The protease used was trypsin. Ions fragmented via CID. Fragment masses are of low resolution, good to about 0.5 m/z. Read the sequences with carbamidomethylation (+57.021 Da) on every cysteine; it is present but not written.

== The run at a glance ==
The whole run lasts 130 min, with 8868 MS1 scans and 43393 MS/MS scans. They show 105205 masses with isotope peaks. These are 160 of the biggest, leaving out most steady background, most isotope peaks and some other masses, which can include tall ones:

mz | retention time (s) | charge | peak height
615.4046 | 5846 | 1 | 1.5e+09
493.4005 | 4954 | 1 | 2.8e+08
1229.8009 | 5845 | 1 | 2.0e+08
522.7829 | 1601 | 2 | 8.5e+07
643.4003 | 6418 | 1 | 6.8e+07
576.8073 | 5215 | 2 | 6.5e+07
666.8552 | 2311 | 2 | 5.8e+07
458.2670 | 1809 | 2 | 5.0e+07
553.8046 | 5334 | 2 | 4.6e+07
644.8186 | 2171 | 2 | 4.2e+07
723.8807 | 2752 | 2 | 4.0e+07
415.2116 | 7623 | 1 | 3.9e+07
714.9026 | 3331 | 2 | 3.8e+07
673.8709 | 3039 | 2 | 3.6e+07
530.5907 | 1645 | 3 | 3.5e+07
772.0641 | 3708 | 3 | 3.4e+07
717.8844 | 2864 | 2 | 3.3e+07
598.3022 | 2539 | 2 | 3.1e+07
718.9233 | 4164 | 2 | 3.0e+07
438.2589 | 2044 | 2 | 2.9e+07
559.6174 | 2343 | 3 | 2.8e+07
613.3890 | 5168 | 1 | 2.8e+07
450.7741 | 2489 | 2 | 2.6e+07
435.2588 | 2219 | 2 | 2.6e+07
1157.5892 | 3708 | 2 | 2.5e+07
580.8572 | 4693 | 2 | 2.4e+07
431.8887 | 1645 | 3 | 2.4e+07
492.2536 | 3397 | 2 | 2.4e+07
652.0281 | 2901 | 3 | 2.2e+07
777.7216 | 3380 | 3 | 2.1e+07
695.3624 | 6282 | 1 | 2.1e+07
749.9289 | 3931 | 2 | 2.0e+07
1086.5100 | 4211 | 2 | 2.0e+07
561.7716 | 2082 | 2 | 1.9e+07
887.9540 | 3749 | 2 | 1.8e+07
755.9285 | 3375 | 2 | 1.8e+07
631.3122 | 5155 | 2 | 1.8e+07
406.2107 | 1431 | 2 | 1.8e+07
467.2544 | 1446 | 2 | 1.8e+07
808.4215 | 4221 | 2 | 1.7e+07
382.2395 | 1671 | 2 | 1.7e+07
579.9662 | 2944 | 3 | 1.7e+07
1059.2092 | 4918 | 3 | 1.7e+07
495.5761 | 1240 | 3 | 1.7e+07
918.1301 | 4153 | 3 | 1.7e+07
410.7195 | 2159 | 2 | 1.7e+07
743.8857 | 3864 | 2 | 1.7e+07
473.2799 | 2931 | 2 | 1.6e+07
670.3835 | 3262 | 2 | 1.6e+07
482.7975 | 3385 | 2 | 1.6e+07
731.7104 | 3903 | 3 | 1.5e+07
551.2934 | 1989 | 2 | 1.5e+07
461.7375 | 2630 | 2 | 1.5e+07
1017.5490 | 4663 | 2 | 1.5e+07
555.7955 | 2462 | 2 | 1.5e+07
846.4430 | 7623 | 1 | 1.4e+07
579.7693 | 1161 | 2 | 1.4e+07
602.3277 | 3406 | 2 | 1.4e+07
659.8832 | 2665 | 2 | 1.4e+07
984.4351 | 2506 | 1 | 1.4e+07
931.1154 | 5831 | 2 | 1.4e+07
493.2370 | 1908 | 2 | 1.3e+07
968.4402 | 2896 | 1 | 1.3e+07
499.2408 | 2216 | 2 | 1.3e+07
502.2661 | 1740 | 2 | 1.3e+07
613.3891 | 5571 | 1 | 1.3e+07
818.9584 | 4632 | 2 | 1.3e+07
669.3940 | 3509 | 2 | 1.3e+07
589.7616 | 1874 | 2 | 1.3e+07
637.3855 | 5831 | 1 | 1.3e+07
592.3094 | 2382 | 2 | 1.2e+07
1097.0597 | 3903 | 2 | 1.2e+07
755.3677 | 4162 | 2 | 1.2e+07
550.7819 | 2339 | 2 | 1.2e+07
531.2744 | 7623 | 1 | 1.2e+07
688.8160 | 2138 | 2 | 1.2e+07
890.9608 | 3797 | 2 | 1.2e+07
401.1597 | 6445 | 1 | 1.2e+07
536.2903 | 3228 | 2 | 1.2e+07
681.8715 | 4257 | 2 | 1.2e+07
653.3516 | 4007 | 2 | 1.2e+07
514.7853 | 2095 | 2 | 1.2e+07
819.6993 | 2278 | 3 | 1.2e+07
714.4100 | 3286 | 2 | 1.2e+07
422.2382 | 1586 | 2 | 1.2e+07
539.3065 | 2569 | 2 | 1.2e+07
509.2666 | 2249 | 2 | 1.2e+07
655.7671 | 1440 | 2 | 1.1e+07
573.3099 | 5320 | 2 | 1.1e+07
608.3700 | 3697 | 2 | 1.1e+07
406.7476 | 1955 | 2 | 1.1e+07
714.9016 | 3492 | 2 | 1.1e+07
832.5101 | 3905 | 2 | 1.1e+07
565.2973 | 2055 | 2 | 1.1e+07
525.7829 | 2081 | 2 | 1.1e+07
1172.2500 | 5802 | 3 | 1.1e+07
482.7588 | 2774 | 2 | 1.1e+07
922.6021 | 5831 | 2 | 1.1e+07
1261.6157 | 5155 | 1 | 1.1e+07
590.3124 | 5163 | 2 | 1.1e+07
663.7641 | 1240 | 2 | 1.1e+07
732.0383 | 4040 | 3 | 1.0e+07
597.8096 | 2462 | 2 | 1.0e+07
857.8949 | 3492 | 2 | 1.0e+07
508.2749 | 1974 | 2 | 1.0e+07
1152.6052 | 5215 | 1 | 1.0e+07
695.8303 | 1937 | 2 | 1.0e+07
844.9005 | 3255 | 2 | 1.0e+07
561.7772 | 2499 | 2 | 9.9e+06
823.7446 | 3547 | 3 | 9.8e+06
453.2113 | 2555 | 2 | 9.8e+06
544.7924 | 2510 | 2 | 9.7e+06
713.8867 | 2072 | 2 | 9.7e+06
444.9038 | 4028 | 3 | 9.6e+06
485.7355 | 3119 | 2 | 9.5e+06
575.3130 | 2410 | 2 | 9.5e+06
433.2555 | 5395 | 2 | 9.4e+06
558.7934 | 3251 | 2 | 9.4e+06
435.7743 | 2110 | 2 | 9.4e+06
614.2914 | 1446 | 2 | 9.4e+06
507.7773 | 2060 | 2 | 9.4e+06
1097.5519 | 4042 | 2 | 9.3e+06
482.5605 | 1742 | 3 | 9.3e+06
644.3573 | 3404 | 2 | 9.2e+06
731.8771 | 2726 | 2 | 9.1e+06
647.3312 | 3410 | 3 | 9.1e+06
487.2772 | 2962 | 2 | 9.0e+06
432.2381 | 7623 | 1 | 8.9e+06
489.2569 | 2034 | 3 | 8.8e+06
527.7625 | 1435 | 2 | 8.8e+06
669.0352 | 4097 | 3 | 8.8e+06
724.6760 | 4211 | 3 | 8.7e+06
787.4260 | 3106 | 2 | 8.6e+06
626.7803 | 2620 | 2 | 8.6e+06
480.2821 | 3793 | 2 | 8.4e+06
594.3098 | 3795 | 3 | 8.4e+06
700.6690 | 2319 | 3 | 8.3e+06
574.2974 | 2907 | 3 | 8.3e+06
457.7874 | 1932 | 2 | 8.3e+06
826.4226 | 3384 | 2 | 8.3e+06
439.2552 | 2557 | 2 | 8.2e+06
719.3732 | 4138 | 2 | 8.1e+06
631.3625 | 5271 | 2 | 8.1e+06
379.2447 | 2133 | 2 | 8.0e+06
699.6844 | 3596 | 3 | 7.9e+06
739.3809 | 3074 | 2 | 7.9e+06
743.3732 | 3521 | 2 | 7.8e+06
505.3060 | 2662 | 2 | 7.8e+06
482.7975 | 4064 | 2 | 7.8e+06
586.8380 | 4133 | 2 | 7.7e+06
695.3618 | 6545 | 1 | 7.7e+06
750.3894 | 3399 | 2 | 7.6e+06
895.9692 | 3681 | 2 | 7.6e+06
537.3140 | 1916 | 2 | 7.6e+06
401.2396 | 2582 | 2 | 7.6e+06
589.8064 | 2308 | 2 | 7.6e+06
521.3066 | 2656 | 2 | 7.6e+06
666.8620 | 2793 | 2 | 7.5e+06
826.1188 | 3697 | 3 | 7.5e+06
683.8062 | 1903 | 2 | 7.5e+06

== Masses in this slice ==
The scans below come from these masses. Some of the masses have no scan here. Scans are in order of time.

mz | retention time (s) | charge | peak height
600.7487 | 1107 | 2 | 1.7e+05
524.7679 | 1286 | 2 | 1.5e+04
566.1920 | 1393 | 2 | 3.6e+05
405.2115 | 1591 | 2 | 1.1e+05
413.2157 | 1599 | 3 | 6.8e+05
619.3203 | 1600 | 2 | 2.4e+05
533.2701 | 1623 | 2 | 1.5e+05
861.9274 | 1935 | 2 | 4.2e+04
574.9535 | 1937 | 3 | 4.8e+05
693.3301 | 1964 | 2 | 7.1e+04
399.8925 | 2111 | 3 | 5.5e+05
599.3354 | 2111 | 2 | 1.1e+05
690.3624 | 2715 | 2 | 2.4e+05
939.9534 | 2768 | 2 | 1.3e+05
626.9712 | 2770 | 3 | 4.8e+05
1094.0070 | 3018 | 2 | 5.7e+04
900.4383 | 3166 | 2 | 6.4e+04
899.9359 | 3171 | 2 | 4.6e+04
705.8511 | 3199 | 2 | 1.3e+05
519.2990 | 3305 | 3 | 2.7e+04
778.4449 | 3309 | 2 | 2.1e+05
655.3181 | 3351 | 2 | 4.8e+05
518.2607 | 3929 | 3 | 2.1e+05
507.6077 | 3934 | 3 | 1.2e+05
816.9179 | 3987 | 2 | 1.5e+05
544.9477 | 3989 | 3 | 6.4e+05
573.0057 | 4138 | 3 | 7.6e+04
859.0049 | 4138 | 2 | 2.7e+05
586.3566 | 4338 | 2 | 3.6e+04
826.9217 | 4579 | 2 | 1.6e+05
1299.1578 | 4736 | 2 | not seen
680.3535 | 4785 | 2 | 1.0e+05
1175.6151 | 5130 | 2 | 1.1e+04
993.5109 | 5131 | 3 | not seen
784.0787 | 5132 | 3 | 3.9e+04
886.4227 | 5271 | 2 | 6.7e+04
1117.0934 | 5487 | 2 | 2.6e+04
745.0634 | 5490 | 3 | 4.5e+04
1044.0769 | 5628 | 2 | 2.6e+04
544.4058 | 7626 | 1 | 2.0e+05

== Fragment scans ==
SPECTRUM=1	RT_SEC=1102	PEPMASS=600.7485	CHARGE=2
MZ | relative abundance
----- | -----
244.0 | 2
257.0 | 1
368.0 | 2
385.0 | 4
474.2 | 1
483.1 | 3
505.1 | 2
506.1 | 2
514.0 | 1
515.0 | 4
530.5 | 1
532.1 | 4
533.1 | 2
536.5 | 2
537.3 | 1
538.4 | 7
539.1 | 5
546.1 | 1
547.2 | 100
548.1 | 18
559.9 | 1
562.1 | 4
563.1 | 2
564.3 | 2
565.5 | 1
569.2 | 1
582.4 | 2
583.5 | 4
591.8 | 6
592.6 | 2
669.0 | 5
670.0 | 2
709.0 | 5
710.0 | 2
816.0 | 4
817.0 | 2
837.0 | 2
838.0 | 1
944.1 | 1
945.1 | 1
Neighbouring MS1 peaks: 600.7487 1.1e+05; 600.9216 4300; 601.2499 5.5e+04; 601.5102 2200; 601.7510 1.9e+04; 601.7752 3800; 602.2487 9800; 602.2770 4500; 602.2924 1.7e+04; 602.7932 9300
Suggested sequence: unknown

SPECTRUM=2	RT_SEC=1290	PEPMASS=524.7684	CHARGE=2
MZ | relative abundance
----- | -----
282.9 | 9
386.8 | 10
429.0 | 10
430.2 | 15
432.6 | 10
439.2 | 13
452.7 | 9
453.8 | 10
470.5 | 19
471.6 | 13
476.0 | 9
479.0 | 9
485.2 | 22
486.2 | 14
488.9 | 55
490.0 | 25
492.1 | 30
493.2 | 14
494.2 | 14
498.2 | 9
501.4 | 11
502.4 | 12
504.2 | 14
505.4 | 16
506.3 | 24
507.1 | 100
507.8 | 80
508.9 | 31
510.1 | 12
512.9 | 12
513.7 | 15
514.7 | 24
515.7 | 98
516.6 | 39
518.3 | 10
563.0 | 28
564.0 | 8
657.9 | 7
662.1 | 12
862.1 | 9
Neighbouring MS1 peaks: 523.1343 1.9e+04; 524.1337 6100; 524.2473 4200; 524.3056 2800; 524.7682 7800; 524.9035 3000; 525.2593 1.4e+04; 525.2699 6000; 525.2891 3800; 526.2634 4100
Suggested sequence: VSAEVAESTR (toss-up)
Matched peaks: 515.7 (parent-H2O²⁺) | 492.1 (y4) | 563.0 (y5) | 662.1 (y6) | 386.8 (b4) | 564.0 (y5+i)

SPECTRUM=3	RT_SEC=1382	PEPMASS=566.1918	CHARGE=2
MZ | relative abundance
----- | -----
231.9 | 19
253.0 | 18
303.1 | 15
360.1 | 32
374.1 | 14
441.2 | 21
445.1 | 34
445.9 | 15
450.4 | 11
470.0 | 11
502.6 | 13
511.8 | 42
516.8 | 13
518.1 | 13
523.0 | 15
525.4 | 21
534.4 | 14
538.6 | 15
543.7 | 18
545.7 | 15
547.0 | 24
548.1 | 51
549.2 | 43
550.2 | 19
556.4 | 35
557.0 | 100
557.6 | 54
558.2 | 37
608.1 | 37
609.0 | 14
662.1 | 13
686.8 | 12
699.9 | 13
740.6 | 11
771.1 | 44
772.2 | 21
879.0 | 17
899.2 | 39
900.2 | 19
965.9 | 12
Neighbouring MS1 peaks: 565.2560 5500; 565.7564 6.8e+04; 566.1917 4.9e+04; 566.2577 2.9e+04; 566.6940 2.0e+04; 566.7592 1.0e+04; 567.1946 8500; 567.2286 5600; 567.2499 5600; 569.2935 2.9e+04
Suggested sequence: CGTLDDGCSM[+15.9949] (toss-up)
Matched peaks: 557.0 (parent-H2O²⁺) | 547.0 (b5) | 253.0 (y2) | 879.0 (b8) | 699.9 (y6) | 662.1 (b6) | 470.0 (y4)

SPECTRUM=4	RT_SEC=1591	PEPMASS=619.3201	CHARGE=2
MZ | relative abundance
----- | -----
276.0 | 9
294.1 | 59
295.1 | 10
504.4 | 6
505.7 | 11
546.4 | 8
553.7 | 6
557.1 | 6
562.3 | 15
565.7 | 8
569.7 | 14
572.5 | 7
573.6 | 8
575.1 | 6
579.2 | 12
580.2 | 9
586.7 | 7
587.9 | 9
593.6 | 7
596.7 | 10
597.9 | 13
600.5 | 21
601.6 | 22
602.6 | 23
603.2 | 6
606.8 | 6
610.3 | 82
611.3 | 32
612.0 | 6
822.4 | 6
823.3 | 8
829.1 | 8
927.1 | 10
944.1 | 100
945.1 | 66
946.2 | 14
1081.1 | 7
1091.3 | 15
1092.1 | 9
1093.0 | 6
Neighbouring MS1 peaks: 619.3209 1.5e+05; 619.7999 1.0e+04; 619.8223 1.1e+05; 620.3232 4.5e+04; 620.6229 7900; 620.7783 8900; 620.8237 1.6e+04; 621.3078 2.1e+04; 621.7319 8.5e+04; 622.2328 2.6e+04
Suggested sequence: RPATFQQDFK (very likely)
Matched peaks: 944.1 (b8) | 610.3 (parent-H2O²⁺) | 945.1 (b8+i) | 294.1 (y2) | 1091.3 (b9) | 1092.1 (b9+i) | 276.0 (y2-H2O) | 546.4 (b9²⁺) | 829.1 (b7)

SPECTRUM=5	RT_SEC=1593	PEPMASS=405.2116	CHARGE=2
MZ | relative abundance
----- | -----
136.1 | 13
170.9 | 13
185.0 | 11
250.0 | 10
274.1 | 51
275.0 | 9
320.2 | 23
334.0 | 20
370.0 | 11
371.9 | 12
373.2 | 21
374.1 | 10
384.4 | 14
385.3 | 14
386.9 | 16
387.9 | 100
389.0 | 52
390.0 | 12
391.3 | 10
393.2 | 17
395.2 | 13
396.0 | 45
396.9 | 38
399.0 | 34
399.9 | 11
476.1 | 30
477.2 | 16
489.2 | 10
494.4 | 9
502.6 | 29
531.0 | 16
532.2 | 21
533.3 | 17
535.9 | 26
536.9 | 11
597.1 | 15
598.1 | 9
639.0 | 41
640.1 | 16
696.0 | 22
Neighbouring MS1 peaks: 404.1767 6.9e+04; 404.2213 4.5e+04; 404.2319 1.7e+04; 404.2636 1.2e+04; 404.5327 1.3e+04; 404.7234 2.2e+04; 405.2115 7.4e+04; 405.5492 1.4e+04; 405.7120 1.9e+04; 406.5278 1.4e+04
Suggested sequence: LGYSDVR (likely)
Matched peaks: 274.1 (y2) | 396.0 (parent-H2O²⁺) | 639.0 (y5) | 476.1 (y4) | 535.9 (b5) | 320.2 (y5²⁺) | 696.0 (y6) | 334.0 (b3) | 640.1 (y5+i) | 170.9 (b2) | 371.9 (y3-NH3) | 536.9 (b5+i)

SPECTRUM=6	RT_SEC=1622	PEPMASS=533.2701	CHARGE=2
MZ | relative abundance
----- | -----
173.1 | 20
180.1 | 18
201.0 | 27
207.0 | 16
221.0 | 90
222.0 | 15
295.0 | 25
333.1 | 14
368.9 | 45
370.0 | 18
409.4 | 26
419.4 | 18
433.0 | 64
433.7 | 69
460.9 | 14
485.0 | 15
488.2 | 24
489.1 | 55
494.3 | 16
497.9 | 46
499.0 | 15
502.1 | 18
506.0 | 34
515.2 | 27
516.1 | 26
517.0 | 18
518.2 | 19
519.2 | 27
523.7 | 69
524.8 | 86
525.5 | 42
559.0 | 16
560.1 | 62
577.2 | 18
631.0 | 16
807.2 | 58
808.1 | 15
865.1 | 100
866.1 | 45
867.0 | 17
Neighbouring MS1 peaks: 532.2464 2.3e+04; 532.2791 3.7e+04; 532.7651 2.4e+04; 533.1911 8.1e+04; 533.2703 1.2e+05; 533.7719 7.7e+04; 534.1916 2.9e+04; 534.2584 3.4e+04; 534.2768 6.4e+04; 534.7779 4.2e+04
Suggested sequence: TVFSAAGEQR (very likely)
Matched peaks: 865.1 (y8) | 433.0 (y8²⁺) | 560.1 (y5) | 489.1 (y4) | 866.1 (y8+i) | 506.0 (b5) | 201.0 (b2) | 488.2 (b5-H2O) | 173.1 (a2) | 577.2 (b6)

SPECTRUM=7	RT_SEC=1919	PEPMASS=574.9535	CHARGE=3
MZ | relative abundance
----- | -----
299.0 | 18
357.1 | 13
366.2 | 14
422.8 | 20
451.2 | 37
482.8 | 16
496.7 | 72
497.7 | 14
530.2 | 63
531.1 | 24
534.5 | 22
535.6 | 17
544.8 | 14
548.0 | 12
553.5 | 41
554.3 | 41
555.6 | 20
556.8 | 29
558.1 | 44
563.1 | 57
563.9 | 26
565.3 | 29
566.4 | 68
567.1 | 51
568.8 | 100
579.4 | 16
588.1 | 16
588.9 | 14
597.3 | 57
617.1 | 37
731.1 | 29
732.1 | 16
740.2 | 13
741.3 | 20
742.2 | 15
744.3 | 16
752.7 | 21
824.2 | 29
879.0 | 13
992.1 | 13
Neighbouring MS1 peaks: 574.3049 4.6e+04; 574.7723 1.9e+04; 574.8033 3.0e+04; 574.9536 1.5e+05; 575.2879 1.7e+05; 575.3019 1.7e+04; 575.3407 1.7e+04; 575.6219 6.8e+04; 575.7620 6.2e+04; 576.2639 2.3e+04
Suggested sequence: AFAHPPEELNSPASQK (very likely)
Matched peaks: 568.8 (parent-H2O³⁺) | 496.7 (b9²⁺) | 530.2 (y5) | 597.3 (b11²⁺) | 554.3 (b10²⁺) | 617.1 (y6) | 731.1 (y7) | 531.1 (y5+i) | 752.7 (y14²⁺) | 422.8 (y8²⁺) | 588.1 (b11-H2O²⁺) | 366.2 (y7²⁺) | 544.8 (b10-H2O²⁺)

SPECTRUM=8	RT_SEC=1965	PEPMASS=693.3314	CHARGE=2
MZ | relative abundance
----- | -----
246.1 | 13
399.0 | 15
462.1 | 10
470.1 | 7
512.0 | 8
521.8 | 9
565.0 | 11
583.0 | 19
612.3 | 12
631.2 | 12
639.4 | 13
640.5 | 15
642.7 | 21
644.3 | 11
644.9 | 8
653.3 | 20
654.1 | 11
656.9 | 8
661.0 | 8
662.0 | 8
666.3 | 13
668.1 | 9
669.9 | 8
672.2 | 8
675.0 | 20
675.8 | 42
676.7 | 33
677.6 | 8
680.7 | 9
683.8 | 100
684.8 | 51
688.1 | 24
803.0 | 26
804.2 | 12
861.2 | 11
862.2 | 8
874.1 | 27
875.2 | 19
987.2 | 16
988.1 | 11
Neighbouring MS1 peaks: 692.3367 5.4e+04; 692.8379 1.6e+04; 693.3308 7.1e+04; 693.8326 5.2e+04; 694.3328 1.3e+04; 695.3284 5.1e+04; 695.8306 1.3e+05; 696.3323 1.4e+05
Suggested sequence: TPAELADPETDAR (near certain)
Matched peaks: 874.1 (y8) | 803.0 (y7) | 688.1 (y6) | 642.7 (y12²⁺) | 875.2 (y8+i) | 583.0 (b6) | 987.2 (y9) | 399.0 (b4) | 246.1 (y2) | 804.2 (y7+i) | 988.1 (y9+i) | 565.0 (b6-H2O) | 462.1 (y4) | 512.0 (b5)

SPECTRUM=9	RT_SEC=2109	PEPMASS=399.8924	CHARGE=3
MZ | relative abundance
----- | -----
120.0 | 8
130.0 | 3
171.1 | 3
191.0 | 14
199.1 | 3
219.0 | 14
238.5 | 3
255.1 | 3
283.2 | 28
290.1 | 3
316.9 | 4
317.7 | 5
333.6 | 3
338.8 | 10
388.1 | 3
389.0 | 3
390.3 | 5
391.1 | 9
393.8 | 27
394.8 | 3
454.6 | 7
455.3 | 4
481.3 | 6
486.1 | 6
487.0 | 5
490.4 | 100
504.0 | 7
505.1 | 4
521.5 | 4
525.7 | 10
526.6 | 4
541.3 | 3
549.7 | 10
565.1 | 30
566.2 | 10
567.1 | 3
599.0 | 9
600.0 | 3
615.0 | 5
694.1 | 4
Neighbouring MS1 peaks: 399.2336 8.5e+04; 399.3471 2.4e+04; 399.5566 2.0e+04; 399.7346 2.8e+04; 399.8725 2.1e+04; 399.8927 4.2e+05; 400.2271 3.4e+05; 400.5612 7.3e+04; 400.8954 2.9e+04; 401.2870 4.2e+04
Suggested sequence: FAATIEPAHLK (near certain)
Matched peaks: 490.4 (y9²⁺) | 565.1 (y5) | 283.2 (y5²⁺) | 393.8 (parent-H2O³⁺) | 219.0 (b2) | 566.2 (y5+i) | 525.7 (y10²⁺) | 391.1 (b4) | 504.0 (b5) | 454.6 (y8²⁺) | 486.1 (b5-H2O) | 316.9 (b6²⁺) | 694.1 (y6) | 290.1 (b3)

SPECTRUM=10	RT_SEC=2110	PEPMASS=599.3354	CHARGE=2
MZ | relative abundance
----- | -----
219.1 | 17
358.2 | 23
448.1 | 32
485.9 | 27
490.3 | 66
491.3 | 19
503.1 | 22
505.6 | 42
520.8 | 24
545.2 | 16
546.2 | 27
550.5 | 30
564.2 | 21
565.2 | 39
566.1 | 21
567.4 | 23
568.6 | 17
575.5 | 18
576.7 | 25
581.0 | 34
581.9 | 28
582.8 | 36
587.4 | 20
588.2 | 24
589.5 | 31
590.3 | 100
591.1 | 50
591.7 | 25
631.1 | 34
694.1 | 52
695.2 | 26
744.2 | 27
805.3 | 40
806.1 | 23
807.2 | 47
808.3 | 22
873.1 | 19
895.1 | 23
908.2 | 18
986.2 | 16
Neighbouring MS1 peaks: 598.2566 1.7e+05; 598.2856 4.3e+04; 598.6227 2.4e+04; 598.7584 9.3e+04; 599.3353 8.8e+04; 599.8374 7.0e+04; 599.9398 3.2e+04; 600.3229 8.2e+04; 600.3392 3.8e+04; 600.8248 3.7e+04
The same neutral mass as scan 9, at another charge and at about the same time. Shared peaks include that scan's b2, y5, y6 and y9²⁺.
Suggested sequence: FAATIEPAHLK (near certain)
Matched peaks: 590.3 (parent-H2O²⁺) | 490.3 (y9²⁺) | 694.1 (y6) | 591.1 (parent-NH3²⁺) | 807.2 (y7) | 565.2 (y5) | 485.9 (b5-H2O) | 695.2 (y6+i) | 808.3 (y7+i) | 908.2 (y8) | 219.1 (b2)

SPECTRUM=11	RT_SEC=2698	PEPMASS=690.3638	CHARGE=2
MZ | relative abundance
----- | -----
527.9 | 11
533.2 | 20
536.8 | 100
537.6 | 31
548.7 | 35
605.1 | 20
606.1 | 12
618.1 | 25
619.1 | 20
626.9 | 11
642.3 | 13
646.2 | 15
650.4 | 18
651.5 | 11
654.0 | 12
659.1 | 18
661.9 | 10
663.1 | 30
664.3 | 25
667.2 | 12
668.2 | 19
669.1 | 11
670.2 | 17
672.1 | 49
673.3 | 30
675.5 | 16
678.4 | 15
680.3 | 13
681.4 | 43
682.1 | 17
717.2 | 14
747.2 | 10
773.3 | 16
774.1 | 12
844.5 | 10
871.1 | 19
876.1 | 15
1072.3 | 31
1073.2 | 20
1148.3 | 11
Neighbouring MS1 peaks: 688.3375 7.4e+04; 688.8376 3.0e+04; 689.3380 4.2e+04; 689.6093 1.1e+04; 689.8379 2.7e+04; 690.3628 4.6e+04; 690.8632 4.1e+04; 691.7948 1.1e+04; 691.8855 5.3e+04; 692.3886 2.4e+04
Suggested sequence: GSYPVETITTVGR (near certain)
Matched peaks: 536.8 (y10²⁺) | 681.4 (parent-H2O²⁺) | 1072.3 (y10) | 618.1 (y11²⁺) | 533.2 (y5) | 1073.2 (y10+i) | 646.2 (y6) | 876.1 (y8) | 1148.3 (b11) | 747.2 (y7) | 661.9 (y12²⁺)

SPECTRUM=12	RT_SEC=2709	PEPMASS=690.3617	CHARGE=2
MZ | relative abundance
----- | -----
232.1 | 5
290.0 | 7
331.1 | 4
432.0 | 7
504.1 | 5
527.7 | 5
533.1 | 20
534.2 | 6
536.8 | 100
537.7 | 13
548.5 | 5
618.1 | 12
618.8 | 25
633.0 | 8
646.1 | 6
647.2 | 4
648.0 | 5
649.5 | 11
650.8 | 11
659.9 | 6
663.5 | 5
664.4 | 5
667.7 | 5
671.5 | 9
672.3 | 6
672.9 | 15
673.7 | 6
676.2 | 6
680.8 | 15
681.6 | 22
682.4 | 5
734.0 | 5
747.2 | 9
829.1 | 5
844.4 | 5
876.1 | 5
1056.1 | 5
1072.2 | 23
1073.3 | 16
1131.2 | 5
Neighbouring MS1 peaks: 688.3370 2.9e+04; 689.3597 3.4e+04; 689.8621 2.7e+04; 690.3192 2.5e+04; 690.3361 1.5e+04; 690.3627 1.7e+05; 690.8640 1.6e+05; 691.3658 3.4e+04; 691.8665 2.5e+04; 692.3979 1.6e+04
The same precursor as scan 11 and at about the same time. Shared peaks include scan 11's y5, y6, y7, y8, y10, y10²⁺ and y11²⁺.
Suggested sequence: GSYPVETITTVGR (near certain)
Matched peaks: 536.8 (y10²⁺) | 1072.2 (y10) | 533.1 (y5) | 1073.3 (y10+i) | 618.1 (y11²⁺) | 747.2 (y7) | 633.0 (b6) | 432.0 (y4) | 646.1 (y6) | 534.2 (y5+i) | 829.1 (b8-H2O) | 527.7 (y10-H2O²⁺) | 232.1 (y2) | 876.1 (y8) | 504.1 (b5) | 734.0 (b7) | 331.1 (y3)

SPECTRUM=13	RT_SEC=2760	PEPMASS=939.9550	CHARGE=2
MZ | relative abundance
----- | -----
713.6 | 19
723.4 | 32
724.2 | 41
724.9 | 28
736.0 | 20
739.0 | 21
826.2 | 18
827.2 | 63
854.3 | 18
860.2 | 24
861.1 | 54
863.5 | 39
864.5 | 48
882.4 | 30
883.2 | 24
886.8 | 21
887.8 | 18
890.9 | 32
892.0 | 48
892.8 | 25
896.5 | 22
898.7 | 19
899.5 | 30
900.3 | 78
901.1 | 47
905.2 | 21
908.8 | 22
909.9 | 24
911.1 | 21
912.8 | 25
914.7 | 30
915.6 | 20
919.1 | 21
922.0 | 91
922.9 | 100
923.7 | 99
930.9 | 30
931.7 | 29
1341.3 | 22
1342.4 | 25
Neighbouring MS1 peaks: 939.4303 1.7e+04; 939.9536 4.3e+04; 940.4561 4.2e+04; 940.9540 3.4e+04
Suggested sequence: DHADVSNQLYANYAIGK (very likely)
Matched peaks: 930.9 (parent-H2O²⁺) | 899.5 (y8) | 882.4 (y8-NH3 or y16²⁺)

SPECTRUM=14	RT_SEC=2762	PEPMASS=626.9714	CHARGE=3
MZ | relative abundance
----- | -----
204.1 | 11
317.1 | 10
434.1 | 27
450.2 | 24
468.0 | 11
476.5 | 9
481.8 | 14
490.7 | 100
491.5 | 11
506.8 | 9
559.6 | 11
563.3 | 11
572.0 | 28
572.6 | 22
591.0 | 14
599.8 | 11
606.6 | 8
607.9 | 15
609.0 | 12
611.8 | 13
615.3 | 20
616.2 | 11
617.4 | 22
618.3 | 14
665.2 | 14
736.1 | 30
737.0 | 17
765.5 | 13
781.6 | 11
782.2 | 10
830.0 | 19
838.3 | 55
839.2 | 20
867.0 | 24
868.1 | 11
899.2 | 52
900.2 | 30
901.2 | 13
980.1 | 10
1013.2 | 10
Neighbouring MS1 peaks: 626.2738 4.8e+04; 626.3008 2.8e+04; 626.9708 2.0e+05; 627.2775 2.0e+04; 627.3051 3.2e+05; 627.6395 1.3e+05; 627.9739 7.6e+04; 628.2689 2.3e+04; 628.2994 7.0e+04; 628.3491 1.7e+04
Suggested sequence: DHADVSNQLYANYAIGK (very likely)
Matched peaks: 490.7 (b9²⁺) | 838.3 (b15²⁺) | 899.2 (y8) | 900.2 (y8+i) | 736.1 (y7) | 572.0 (b10²⁺) | 434.1 (b8²⁺) | 450.2 (y8²⁺) | 867.0 (b16²⁺ or b8) | 737.0 (y7+i) | 607.9 (b11²⁺) | 665.2 (y6) | 204.1 (y2) | 781.6 (b14²⁺) | 980.1 (b9) | 317.1 (y3) | 506.8 (y9²⁺)

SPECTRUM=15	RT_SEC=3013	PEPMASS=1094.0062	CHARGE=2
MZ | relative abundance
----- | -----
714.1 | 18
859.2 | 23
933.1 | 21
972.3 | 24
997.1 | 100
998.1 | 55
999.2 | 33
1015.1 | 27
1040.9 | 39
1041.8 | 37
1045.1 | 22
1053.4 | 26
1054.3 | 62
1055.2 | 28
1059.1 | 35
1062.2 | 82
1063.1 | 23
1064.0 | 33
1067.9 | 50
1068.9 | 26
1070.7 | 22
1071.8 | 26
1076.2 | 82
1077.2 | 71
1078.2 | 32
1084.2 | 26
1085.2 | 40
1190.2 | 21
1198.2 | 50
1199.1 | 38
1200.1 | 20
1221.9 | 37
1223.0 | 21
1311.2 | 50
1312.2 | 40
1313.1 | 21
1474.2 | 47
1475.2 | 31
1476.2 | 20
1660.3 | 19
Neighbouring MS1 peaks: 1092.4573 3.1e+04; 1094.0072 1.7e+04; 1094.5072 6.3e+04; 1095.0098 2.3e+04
Suggested sequence: TPTEVNAYLNSPGEYASAM[+15.9949]R (very likely)
Matched peaks: 997.1 (y9) | 998.1 (y9+i) | 1198.2 (y11) | 1311.2 (y12) | 1312.2 (y12+i) | 1199.1 (y11+i) | 1084.2 (y10) | 972.3 (b9-NH3) | 859.2 (b8-NH3) | 1190.2 (b11) | 714.1 (y6)

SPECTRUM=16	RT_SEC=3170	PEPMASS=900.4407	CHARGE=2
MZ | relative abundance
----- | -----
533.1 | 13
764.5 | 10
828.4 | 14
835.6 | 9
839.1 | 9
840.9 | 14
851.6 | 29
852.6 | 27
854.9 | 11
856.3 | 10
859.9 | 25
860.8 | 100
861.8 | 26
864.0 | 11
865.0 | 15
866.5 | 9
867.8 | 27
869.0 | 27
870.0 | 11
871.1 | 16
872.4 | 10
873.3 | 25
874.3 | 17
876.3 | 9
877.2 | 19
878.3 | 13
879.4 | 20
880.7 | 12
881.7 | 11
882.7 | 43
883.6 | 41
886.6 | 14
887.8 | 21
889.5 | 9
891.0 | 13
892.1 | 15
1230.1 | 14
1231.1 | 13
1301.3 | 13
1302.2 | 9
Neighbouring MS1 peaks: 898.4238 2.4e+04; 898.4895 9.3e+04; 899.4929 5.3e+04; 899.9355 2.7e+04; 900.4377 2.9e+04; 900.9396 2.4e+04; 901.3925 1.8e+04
Suggested sequence: DGVLLAADM[+15.9949]GGSYGSTLR via the M+1 peak (long shot); or DGVLIAADM[+15.9949]GGSYGSTLR via the M+1 peak (long shot)
Matched peaks under the best match: 1230.1 (y12) | 891.0 (parent-H2O²⁺) | 1301.3 (y13) | 533.1 (y5) | 1231.1 (y12+i) | 1302.2 (y13+i)

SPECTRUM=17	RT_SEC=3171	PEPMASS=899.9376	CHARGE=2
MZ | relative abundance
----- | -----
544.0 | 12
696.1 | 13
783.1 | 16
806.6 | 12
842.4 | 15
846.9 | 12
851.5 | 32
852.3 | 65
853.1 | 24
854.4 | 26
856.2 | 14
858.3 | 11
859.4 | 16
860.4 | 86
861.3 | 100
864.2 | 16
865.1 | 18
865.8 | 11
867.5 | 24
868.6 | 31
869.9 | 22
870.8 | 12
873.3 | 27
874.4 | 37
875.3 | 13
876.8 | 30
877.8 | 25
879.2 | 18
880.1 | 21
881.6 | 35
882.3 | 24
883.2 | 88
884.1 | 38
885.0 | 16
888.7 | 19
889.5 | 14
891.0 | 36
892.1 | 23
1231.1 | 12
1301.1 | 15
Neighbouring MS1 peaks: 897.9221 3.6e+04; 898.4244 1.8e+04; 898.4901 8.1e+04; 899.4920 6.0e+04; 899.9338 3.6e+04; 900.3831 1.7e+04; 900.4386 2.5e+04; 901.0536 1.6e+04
Suggested sequence: DGVLIAADM[+15.9949]GGSYGSTLR (toss-up); or DGVLLAADM[+15.9949]GGSYGSTLR (long shot)
Matched peaks under the best match: 891.0 (parent-H2O²⁺) | 842.4 (y17²⁺)

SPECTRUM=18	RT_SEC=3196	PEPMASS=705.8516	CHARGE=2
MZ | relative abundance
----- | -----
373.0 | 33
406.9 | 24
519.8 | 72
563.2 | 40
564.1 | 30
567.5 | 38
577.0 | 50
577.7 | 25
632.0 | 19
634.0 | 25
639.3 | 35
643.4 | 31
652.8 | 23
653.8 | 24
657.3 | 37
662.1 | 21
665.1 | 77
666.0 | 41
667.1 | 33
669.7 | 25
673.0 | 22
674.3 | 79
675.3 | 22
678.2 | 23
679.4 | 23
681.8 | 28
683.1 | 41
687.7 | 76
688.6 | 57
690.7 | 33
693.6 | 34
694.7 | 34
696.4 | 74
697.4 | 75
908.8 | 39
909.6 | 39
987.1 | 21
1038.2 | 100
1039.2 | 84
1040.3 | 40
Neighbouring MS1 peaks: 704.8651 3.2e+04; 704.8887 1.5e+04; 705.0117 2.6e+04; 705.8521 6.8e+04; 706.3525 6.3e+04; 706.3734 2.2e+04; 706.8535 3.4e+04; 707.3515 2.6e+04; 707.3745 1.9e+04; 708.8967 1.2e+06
Suggested sequence: VDASPYLTELM[+15.9949]R (very likely)
Matched peaks: 1038.2 (y8) | 1039.2 (y8+i) | 665.1 (y5) | 696.4 (parent-H2O²⁺) | 519.8 (y8²⁺) | 666.0 (y5+i) | 563.2 (y9²⁺) | 373.0 (b4)

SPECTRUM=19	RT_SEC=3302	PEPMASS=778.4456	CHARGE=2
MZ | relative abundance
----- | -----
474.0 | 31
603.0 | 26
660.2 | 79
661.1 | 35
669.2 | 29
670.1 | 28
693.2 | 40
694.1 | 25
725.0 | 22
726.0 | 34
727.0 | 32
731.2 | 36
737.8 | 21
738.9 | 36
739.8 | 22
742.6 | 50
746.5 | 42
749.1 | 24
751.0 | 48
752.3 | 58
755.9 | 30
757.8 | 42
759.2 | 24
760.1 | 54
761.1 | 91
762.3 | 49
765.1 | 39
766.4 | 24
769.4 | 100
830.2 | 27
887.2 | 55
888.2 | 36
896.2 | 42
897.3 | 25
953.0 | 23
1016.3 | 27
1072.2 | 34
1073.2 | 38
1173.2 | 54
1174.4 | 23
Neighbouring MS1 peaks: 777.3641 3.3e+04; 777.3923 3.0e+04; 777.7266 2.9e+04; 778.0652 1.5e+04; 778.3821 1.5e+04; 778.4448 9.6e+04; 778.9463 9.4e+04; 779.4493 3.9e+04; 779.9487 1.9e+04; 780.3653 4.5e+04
Suggested sequence: VALVTGGAGGIGESIVR (near certain)
Matched peaks: 769.4 (parent-H2O²⁺) | 660.2 (y6) | 887.2 (y9) | 1173.2 (y13) | 896.2 (b11) | 693.2 (y15²⁺) | 888.2 (y9+i) | 661.1 (y6+i) | 726.0 (b9) | 1072.2 (y12) | 474.0 (y4) | 669.2 (b8) | 830.2 (y8) | 603.0 (y5) | 897.3 (b11+i) | 1174.4 (y13+i)

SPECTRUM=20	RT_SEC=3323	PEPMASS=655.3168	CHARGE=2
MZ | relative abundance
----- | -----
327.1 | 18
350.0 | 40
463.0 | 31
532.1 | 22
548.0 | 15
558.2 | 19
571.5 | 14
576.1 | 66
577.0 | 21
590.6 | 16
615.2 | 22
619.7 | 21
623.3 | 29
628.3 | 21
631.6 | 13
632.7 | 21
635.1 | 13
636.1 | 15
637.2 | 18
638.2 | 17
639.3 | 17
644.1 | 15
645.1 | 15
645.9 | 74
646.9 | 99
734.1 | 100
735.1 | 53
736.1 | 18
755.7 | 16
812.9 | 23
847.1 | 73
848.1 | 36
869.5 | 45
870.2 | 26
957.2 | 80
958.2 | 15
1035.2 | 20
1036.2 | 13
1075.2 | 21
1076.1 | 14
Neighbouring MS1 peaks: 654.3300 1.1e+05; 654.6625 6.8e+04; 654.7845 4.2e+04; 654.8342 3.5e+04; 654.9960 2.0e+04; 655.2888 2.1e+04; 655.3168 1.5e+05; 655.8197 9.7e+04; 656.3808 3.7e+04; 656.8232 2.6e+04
Suggested sequence: SFDILSDEEVR (near certain)
Matched peaks: 734.1 (y6) | 645.9 (parent-H2O²⁺) | 847.1 (y7) | 576.1 (b5) | 735.1 (y6+i) | 350.0 (b3) | 848.1 (y7+i) | 463.0 (b4) | 532.1 (y4) | 1075.2 (y9) | 577.0 (b5+i) | 558.2 (b5-H2O) | 645.1 (b6-H2O) | 1076.1 (y9+i)

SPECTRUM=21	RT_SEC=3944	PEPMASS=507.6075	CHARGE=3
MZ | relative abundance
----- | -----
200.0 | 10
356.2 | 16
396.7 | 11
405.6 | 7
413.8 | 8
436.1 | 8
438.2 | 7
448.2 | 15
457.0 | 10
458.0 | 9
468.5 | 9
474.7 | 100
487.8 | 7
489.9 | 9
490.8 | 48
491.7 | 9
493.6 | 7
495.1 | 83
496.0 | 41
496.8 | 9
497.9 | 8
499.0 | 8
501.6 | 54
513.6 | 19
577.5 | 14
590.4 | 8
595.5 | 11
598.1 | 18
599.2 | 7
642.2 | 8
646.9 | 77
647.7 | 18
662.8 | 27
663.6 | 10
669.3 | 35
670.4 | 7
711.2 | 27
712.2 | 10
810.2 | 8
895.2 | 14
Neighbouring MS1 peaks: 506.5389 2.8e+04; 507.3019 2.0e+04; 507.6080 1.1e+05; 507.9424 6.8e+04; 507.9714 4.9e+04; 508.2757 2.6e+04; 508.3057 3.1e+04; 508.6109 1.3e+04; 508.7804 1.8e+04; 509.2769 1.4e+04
Suggested sequence: HILSFIDSIYQGK (very likely)
Matched peaks: 495.1 (y4) | 501.6 (parent-H2O³⁺) | 711.2 (b6) | 513.6 (b9²⁺) | 598.1 (b5) | 356.2 (b6²⁺) | 448.2 (b8-H2O²⁺) | 595.5 (b10²⁺) | 396.7 (y7-H2O²⁺) | 457.0 (b8²⁺) | 712.2 (b6+i) | 413.8 (b7²⁺) | 810.2 (y7) | 405.6 (y7²⁺) | 599.2 (b5+i)

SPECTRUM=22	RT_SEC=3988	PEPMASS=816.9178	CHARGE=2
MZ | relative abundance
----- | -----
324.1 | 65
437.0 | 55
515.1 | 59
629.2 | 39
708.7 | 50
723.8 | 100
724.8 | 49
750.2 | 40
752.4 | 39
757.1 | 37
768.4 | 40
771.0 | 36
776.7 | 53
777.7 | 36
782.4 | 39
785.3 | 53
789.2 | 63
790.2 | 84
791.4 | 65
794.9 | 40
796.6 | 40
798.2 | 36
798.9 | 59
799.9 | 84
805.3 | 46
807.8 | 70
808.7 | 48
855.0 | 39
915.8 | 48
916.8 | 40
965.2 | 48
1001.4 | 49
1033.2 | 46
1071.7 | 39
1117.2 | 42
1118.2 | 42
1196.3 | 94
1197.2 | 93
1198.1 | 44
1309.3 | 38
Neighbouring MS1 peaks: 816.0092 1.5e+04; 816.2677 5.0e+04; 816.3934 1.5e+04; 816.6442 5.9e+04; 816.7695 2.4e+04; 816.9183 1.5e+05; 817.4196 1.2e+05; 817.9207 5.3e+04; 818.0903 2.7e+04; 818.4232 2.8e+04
Suggested sequence: DAHIYEFELPGLTK (very likely)
Matched peaks: 723.8 (y12²⁺) | 1196.3 (y10) | 807.8 (parent-H2O²⁺) | 324.1 (b3) | 515.1 (y5) | 437.0 (b4) | 1033.2 (y9) | 1118.2 (b9) | 1309.3 (y11) | 757.1 (y7)

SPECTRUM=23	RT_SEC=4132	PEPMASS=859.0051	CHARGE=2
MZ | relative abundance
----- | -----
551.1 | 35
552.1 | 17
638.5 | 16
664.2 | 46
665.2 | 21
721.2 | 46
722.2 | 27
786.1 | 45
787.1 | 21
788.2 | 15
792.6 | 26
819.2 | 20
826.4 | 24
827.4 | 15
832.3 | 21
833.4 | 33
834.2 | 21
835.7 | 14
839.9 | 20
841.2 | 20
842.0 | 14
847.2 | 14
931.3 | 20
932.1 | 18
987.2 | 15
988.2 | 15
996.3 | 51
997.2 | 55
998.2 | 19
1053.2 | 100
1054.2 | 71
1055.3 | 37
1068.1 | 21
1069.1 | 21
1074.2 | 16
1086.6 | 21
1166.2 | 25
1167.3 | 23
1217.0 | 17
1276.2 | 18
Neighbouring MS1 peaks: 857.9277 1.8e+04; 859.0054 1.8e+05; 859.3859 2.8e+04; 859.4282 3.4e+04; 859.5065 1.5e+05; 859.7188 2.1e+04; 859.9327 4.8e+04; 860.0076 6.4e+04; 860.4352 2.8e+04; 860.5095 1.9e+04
Suggested sequence: LPAVGLIGPIPENTIGR (very likely)
Matched peaks: 1053.2 (y10) | 1054.2 (y10+i) | 996.3 (y9) | 721.2 (b8) | 664.2 (b7) | 786.1 (y7) | 551.1 (b6) | 722.2 (b8+i) | 1166.2 (y11) | 1167.3 (y11+i) | 787.1 (y7+i) | 665.2 (b7+i) | 931.3 (b10) | 552.1 (b6+i)

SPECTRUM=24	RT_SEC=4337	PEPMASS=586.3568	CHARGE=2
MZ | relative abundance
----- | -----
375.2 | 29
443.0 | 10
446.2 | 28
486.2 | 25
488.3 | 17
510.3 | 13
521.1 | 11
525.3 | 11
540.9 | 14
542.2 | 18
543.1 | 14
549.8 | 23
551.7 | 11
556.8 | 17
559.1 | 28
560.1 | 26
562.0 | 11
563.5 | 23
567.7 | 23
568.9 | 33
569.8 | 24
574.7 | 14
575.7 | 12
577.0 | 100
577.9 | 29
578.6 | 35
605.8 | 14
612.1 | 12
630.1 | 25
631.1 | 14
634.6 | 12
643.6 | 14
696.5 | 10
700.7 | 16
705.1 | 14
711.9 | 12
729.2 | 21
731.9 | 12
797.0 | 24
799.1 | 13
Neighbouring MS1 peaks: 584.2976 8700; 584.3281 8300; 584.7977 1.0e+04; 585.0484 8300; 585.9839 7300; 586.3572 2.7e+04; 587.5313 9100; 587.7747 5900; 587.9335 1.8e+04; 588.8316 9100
Suggested sequence: LSLEVALASLR (near certain)
Matched peaks: 577.0 (parent-H2O²⁺) | 375.2 (y3) | 446.2 (y4) | 559.1 (y5) | 630.1 (y6) | 729.2 (y7) | 542.2 (b5) | 443.0 (b4)

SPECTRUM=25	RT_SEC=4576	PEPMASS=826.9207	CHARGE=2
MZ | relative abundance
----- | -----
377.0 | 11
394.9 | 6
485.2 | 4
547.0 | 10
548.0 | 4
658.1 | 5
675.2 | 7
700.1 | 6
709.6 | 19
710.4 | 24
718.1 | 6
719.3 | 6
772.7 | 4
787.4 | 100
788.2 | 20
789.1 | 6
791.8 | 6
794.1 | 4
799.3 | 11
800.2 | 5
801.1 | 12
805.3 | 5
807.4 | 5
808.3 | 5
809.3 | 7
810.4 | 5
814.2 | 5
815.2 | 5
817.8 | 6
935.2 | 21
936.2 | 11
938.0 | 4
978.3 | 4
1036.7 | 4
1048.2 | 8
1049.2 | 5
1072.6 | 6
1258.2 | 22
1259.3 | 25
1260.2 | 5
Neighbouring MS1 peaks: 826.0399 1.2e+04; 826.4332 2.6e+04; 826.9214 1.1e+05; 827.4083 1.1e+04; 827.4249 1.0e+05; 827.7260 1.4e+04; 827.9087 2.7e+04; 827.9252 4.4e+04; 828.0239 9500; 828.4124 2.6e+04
Suggested sequence: FTCPVILFQGLDDK (very likely)
Matched peaks: 1259.3 (b11-NH3) | 935.2 (y8) | 936.2 (y8+i) | 377.0 (y3) | 547.0 (y5) | 1048.2 (y9) | 675.2 (y6) | 817.8 (parent-H2O²⁺) | 718.1 (b6) | 700.1 (b6-H2O) | 658.1 (y6-NH3) | 1260.2 (b11-NH3+i) | 1049.2 (y9+i) | 978.3 (b8) | 548.0 (y5+i)

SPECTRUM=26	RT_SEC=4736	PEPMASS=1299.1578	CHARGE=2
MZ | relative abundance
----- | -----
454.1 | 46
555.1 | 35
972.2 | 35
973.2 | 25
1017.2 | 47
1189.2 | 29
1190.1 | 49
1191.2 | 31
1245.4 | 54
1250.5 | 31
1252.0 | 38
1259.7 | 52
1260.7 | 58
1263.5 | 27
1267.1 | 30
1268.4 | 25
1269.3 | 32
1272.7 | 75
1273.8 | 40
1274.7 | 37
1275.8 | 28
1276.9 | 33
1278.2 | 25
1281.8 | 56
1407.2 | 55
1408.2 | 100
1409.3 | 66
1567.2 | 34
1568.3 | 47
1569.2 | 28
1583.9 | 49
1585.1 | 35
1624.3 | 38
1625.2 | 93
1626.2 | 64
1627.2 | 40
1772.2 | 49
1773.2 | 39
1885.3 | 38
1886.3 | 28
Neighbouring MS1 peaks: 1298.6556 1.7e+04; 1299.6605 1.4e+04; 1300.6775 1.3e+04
Suggested sequence: no peptide assigned

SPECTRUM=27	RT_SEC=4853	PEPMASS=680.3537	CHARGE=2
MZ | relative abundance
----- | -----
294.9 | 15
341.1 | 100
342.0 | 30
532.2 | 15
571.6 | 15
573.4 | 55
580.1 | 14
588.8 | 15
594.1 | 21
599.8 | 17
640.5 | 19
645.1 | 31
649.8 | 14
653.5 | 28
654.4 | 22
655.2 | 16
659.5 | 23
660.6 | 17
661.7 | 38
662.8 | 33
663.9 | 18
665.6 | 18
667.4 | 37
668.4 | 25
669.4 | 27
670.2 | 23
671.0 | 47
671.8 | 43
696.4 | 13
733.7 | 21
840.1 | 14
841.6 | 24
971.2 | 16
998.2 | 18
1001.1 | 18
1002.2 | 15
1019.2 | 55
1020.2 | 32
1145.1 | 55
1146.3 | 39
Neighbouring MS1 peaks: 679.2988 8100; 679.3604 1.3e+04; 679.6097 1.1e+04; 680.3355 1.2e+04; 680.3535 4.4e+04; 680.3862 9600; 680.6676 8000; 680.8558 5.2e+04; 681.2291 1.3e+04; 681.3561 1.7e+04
Suggested sequence: TLFSFEFFPPK (very likely)
Matched peaks: 341.1 (y3) | 1145.1 (y9) | 573.4 (y9²⁺) | 1019.2 (b8) | 671.0 (parent-H2O²⁺) | 1146.3 (y9+i) | 1020.2 (b8+i) | 998.2 (y8) | 1001.1 (b8-H2O)

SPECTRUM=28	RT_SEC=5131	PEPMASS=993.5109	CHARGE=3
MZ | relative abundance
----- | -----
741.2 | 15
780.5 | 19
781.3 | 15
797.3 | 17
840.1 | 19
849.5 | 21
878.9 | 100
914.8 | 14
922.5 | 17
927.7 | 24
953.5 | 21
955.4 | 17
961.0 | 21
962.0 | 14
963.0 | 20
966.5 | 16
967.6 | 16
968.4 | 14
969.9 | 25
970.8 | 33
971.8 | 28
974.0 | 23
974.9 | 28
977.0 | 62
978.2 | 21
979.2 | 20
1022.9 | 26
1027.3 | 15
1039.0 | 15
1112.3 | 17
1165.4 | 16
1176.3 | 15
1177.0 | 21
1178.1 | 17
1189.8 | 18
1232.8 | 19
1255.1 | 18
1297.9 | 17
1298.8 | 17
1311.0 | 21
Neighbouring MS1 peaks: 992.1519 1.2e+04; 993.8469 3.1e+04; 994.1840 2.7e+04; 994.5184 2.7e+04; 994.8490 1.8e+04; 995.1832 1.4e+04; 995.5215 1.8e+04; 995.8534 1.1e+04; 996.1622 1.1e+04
Suggested sequence: LSALEIEAVLLEHPSVSECCVLGLPDK (very likely)
Matched peaks: 970.8 (y17²⁺) | 849.5 (y15²⁺) | 1311.0 (b24²⁺) | 1297.9 (y23²⁺) | 1112.3 (y20²⁺) | 1027.3 (y18²⁺)

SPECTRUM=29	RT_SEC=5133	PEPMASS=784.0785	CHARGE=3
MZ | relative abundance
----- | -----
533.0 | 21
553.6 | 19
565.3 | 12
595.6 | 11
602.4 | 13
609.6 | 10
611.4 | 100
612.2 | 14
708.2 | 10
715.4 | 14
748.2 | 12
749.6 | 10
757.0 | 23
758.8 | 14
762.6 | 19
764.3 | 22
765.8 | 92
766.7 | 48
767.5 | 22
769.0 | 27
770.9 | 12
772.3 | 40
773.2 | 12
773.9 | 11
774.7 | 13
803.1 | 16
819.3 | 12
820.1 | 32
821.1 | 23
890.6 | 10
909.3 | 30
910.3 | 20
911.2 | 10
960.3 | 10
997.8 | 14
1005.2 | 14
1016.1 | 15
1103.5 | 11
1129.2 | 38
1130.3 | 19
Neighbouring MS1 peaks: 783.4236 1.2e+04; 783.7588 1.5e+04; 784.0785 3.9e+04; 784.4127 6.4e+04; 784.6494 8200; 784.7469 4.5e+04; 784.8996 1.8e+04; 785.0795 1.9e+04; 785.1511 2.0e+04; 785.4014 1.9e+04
Suggested sequence: M[+15.9949]LELGM[+15.9949]IPVLPSFSGNVPAAFK (very likely)
Matched peaks: 611.4 (y12²⁺) | 765.8 (y15²⁺) | 1129.2 (b10) | 820.1 (b7) | 909.3 (b17²⁺) | 533.0 (y5) | 1130.3 (b10+i) | 803.1 (y8) | 1016.1 (b9)

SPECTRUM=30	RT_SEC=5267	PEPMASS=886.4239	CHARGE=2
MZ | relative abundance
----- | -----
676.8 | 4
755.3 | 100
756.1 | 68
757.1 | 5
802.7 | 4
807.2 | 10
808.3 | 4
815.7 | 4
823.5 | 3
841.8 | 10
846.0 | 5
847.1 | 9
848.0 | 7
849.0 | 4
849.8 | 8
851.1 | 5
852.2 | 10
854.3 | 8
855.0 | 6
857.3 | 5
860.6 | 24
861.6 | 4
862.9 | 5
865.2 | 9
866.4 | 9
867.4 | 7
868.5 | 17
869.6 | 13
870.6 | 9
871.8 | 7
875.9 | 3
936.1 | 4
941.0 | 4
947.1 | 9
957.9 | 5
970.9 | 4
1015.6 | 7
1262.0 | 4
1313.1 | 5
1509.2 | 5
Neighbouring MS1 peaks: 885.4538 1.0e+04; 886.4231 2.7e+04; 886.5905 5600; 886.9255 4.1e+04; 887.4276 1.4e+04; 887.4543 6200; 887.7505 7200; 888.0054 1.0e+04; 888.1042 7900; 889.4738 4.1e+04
Suggested sequence: YVPVFGEFFYDFNK (toss-up); or AKQRVSSNGSM[+15.9949]SSSSSR (long shot)
Matched peaks under the best match: 755.3 (y12²⁺)

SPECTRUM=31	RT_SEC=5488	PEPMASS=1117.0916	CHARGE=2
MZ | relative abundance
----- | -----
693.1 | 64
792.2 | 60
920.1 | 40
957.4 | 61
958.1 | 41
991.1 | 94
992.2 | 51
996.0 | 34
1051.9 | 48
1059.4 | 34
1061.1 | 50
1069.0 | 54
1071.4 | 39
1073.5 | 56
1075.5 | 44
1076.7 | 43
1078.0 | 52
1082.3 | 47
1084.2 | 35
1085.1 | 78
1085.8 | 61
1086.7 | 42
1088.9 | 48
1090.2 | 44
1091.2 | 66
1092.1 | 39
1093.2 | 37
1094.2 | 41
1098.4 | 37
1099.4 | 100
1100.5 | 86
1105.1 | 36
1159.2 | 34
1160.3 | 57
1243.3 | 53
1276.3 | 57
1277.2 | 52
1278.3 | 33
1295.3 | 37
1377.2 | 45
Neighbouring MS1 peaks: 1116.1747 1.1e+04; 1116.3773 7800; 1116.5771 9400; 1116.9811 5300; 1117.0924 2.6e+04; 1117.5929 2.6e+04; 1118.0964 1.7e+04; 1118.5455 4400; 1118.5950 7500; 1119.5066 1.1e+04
Suggested sequence: VTLAEASALTGDIAQVEEFIR (very likely)
Matched peaks: 991.1 (y8) | 693.1 (y5) | 957.4 (b10) | 792.2 (y6) | 1276.3 (y11) | 1277.2 (y11+i) | 992.2 (y8+i) | 1377.2 (y12) | 920.1 (y7)

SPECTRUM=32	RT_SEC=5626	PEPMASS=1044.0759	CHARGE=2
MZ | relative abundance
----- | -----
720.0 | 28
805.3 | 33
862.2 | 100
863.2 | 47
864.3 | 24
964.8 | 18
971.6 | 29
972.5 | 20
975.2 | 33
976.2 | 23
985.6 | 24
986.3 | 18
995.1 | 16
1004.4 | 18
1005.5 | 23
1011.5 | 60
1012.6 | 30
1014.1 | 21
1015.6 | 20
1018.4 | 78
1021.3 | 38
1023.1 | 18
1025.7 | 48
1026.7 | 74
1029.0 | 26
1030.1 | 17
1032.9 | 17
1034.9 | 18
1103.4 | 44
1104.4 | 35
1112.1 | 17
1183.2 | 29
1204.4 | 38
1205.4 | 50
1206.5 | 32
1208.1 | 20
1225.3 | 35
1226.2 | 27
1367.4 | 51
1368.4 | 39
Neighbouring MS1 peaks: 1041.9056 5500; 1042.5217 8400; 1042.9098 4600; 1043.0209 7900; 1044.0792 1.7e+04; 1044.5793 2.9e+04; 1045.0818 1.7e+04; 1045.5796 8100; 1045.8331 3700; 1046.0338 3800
Suggested sequence: VQDYTLYTGALGTAFLLLK (very likely)
Matched peaks: 862.2 (y8) | 1367.4 (y13) | 863.2 (y8+i) | 1103.4 (y11) | 1368.4 (y13+i) | 1204.4 (y12) | 1104.4 (y11+i) | 1225.3 (b11) | 805.3 (y7) | 975.2 (y9) | 720.0 (b6) | 1226.2 (b11+i) | 976.2 (y9+i) | 1023.1 (b9-H2O) | 1034.9 (parent-H2O²⁺) | 1112.1 (b10)

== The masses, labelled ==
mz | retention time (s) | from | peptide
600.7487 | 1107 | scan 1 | unknown
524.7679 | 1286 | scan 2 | VSAEVAESTR (only a guess)
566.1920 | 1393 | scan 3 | CGTLDDGCSM[+15.9949] (uncertain)
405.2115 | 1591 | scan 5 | LGYSDVR (uncertain)
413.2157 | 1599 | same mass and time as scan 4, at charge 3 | RPATFQQDFK
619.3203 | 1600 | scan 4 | RPATFQQDFK
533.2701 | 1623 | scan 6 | TVFSAAGEQR
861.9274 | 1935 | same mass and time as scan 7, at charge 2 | AFAHPPEELNSPASQK
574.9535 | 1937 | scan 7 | AFAHPPEELNSPASQK
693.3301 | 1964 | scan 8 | TPAELADPETDAR
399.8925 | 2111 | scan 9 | FAATIEPAHLK
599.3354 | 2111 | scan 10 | FAATIEPAHLK
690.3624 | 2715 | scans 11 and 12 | GSYPVETITTVGR
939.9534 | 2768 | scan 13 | DHADVSNQLYANYAIGK
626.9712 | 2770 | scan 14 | DHADVSNQLYANYAIGK
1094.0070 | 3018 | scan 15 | TPTEVNAYLNSPGEYASAM[+15.9949]R
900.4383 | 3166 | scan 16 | DGVLLAADM[+15.9949]GGSYGSTLR via the M+1 peak (only a guess)
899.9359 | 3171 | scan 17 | DGVLIAADM[+15.9949]GGSYGSTLR (only a guess)
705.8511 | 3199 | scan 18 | VDASPYLTELM[+15.9949]R
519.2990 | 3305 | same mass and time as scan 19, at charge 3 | VALVTGGAGGIGESIVR
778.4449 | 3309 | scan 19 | VALVTGGAGGIGESIVR
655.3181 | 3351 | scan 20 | SFDILSDEEVR
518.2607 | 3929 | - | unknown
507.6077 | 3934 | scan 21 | HILSFIDSIYQGK
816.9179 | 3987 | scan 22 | DAHIYEFELPGLTK
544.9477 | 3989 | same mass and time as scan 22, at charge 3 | DAHIYEFELPGLTK
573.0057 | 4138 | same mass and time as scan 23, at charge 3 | LPAVGLIGPIPENTIGR
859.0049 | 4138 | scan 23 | LPAVGLIGPIPENTIGR
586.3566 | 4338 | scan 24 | LSLEVALASLR
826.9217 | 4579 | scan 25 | FTCPVILFQGLDDK
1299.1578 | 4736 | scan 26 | unknown
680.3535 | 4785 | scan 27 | TLFSFEFFPPK
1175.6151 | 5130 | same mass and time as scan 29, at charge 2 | M[+15.9949]LELGM[+15.9949]IPVLPSFSGNVPAAFK
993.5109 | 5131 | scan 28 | LSALEIEAVLLEHPSVSECCVLGLPDK
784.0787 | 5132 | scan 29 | M[+15.9949]LELGM[+15.9949]IPVLPSFSGNVPAAFK
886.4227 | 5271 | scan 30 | YVPVFGEFFYDFNK (uncertain)
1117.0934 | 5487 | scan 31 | VTLAEASALTGDIAQVEEFIR
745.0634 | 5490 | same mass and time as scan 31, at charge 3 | VTLAEASALTGDIAQVEEFIR
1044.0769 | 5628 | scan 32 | VQDYTLYTGALGTAFLLLK
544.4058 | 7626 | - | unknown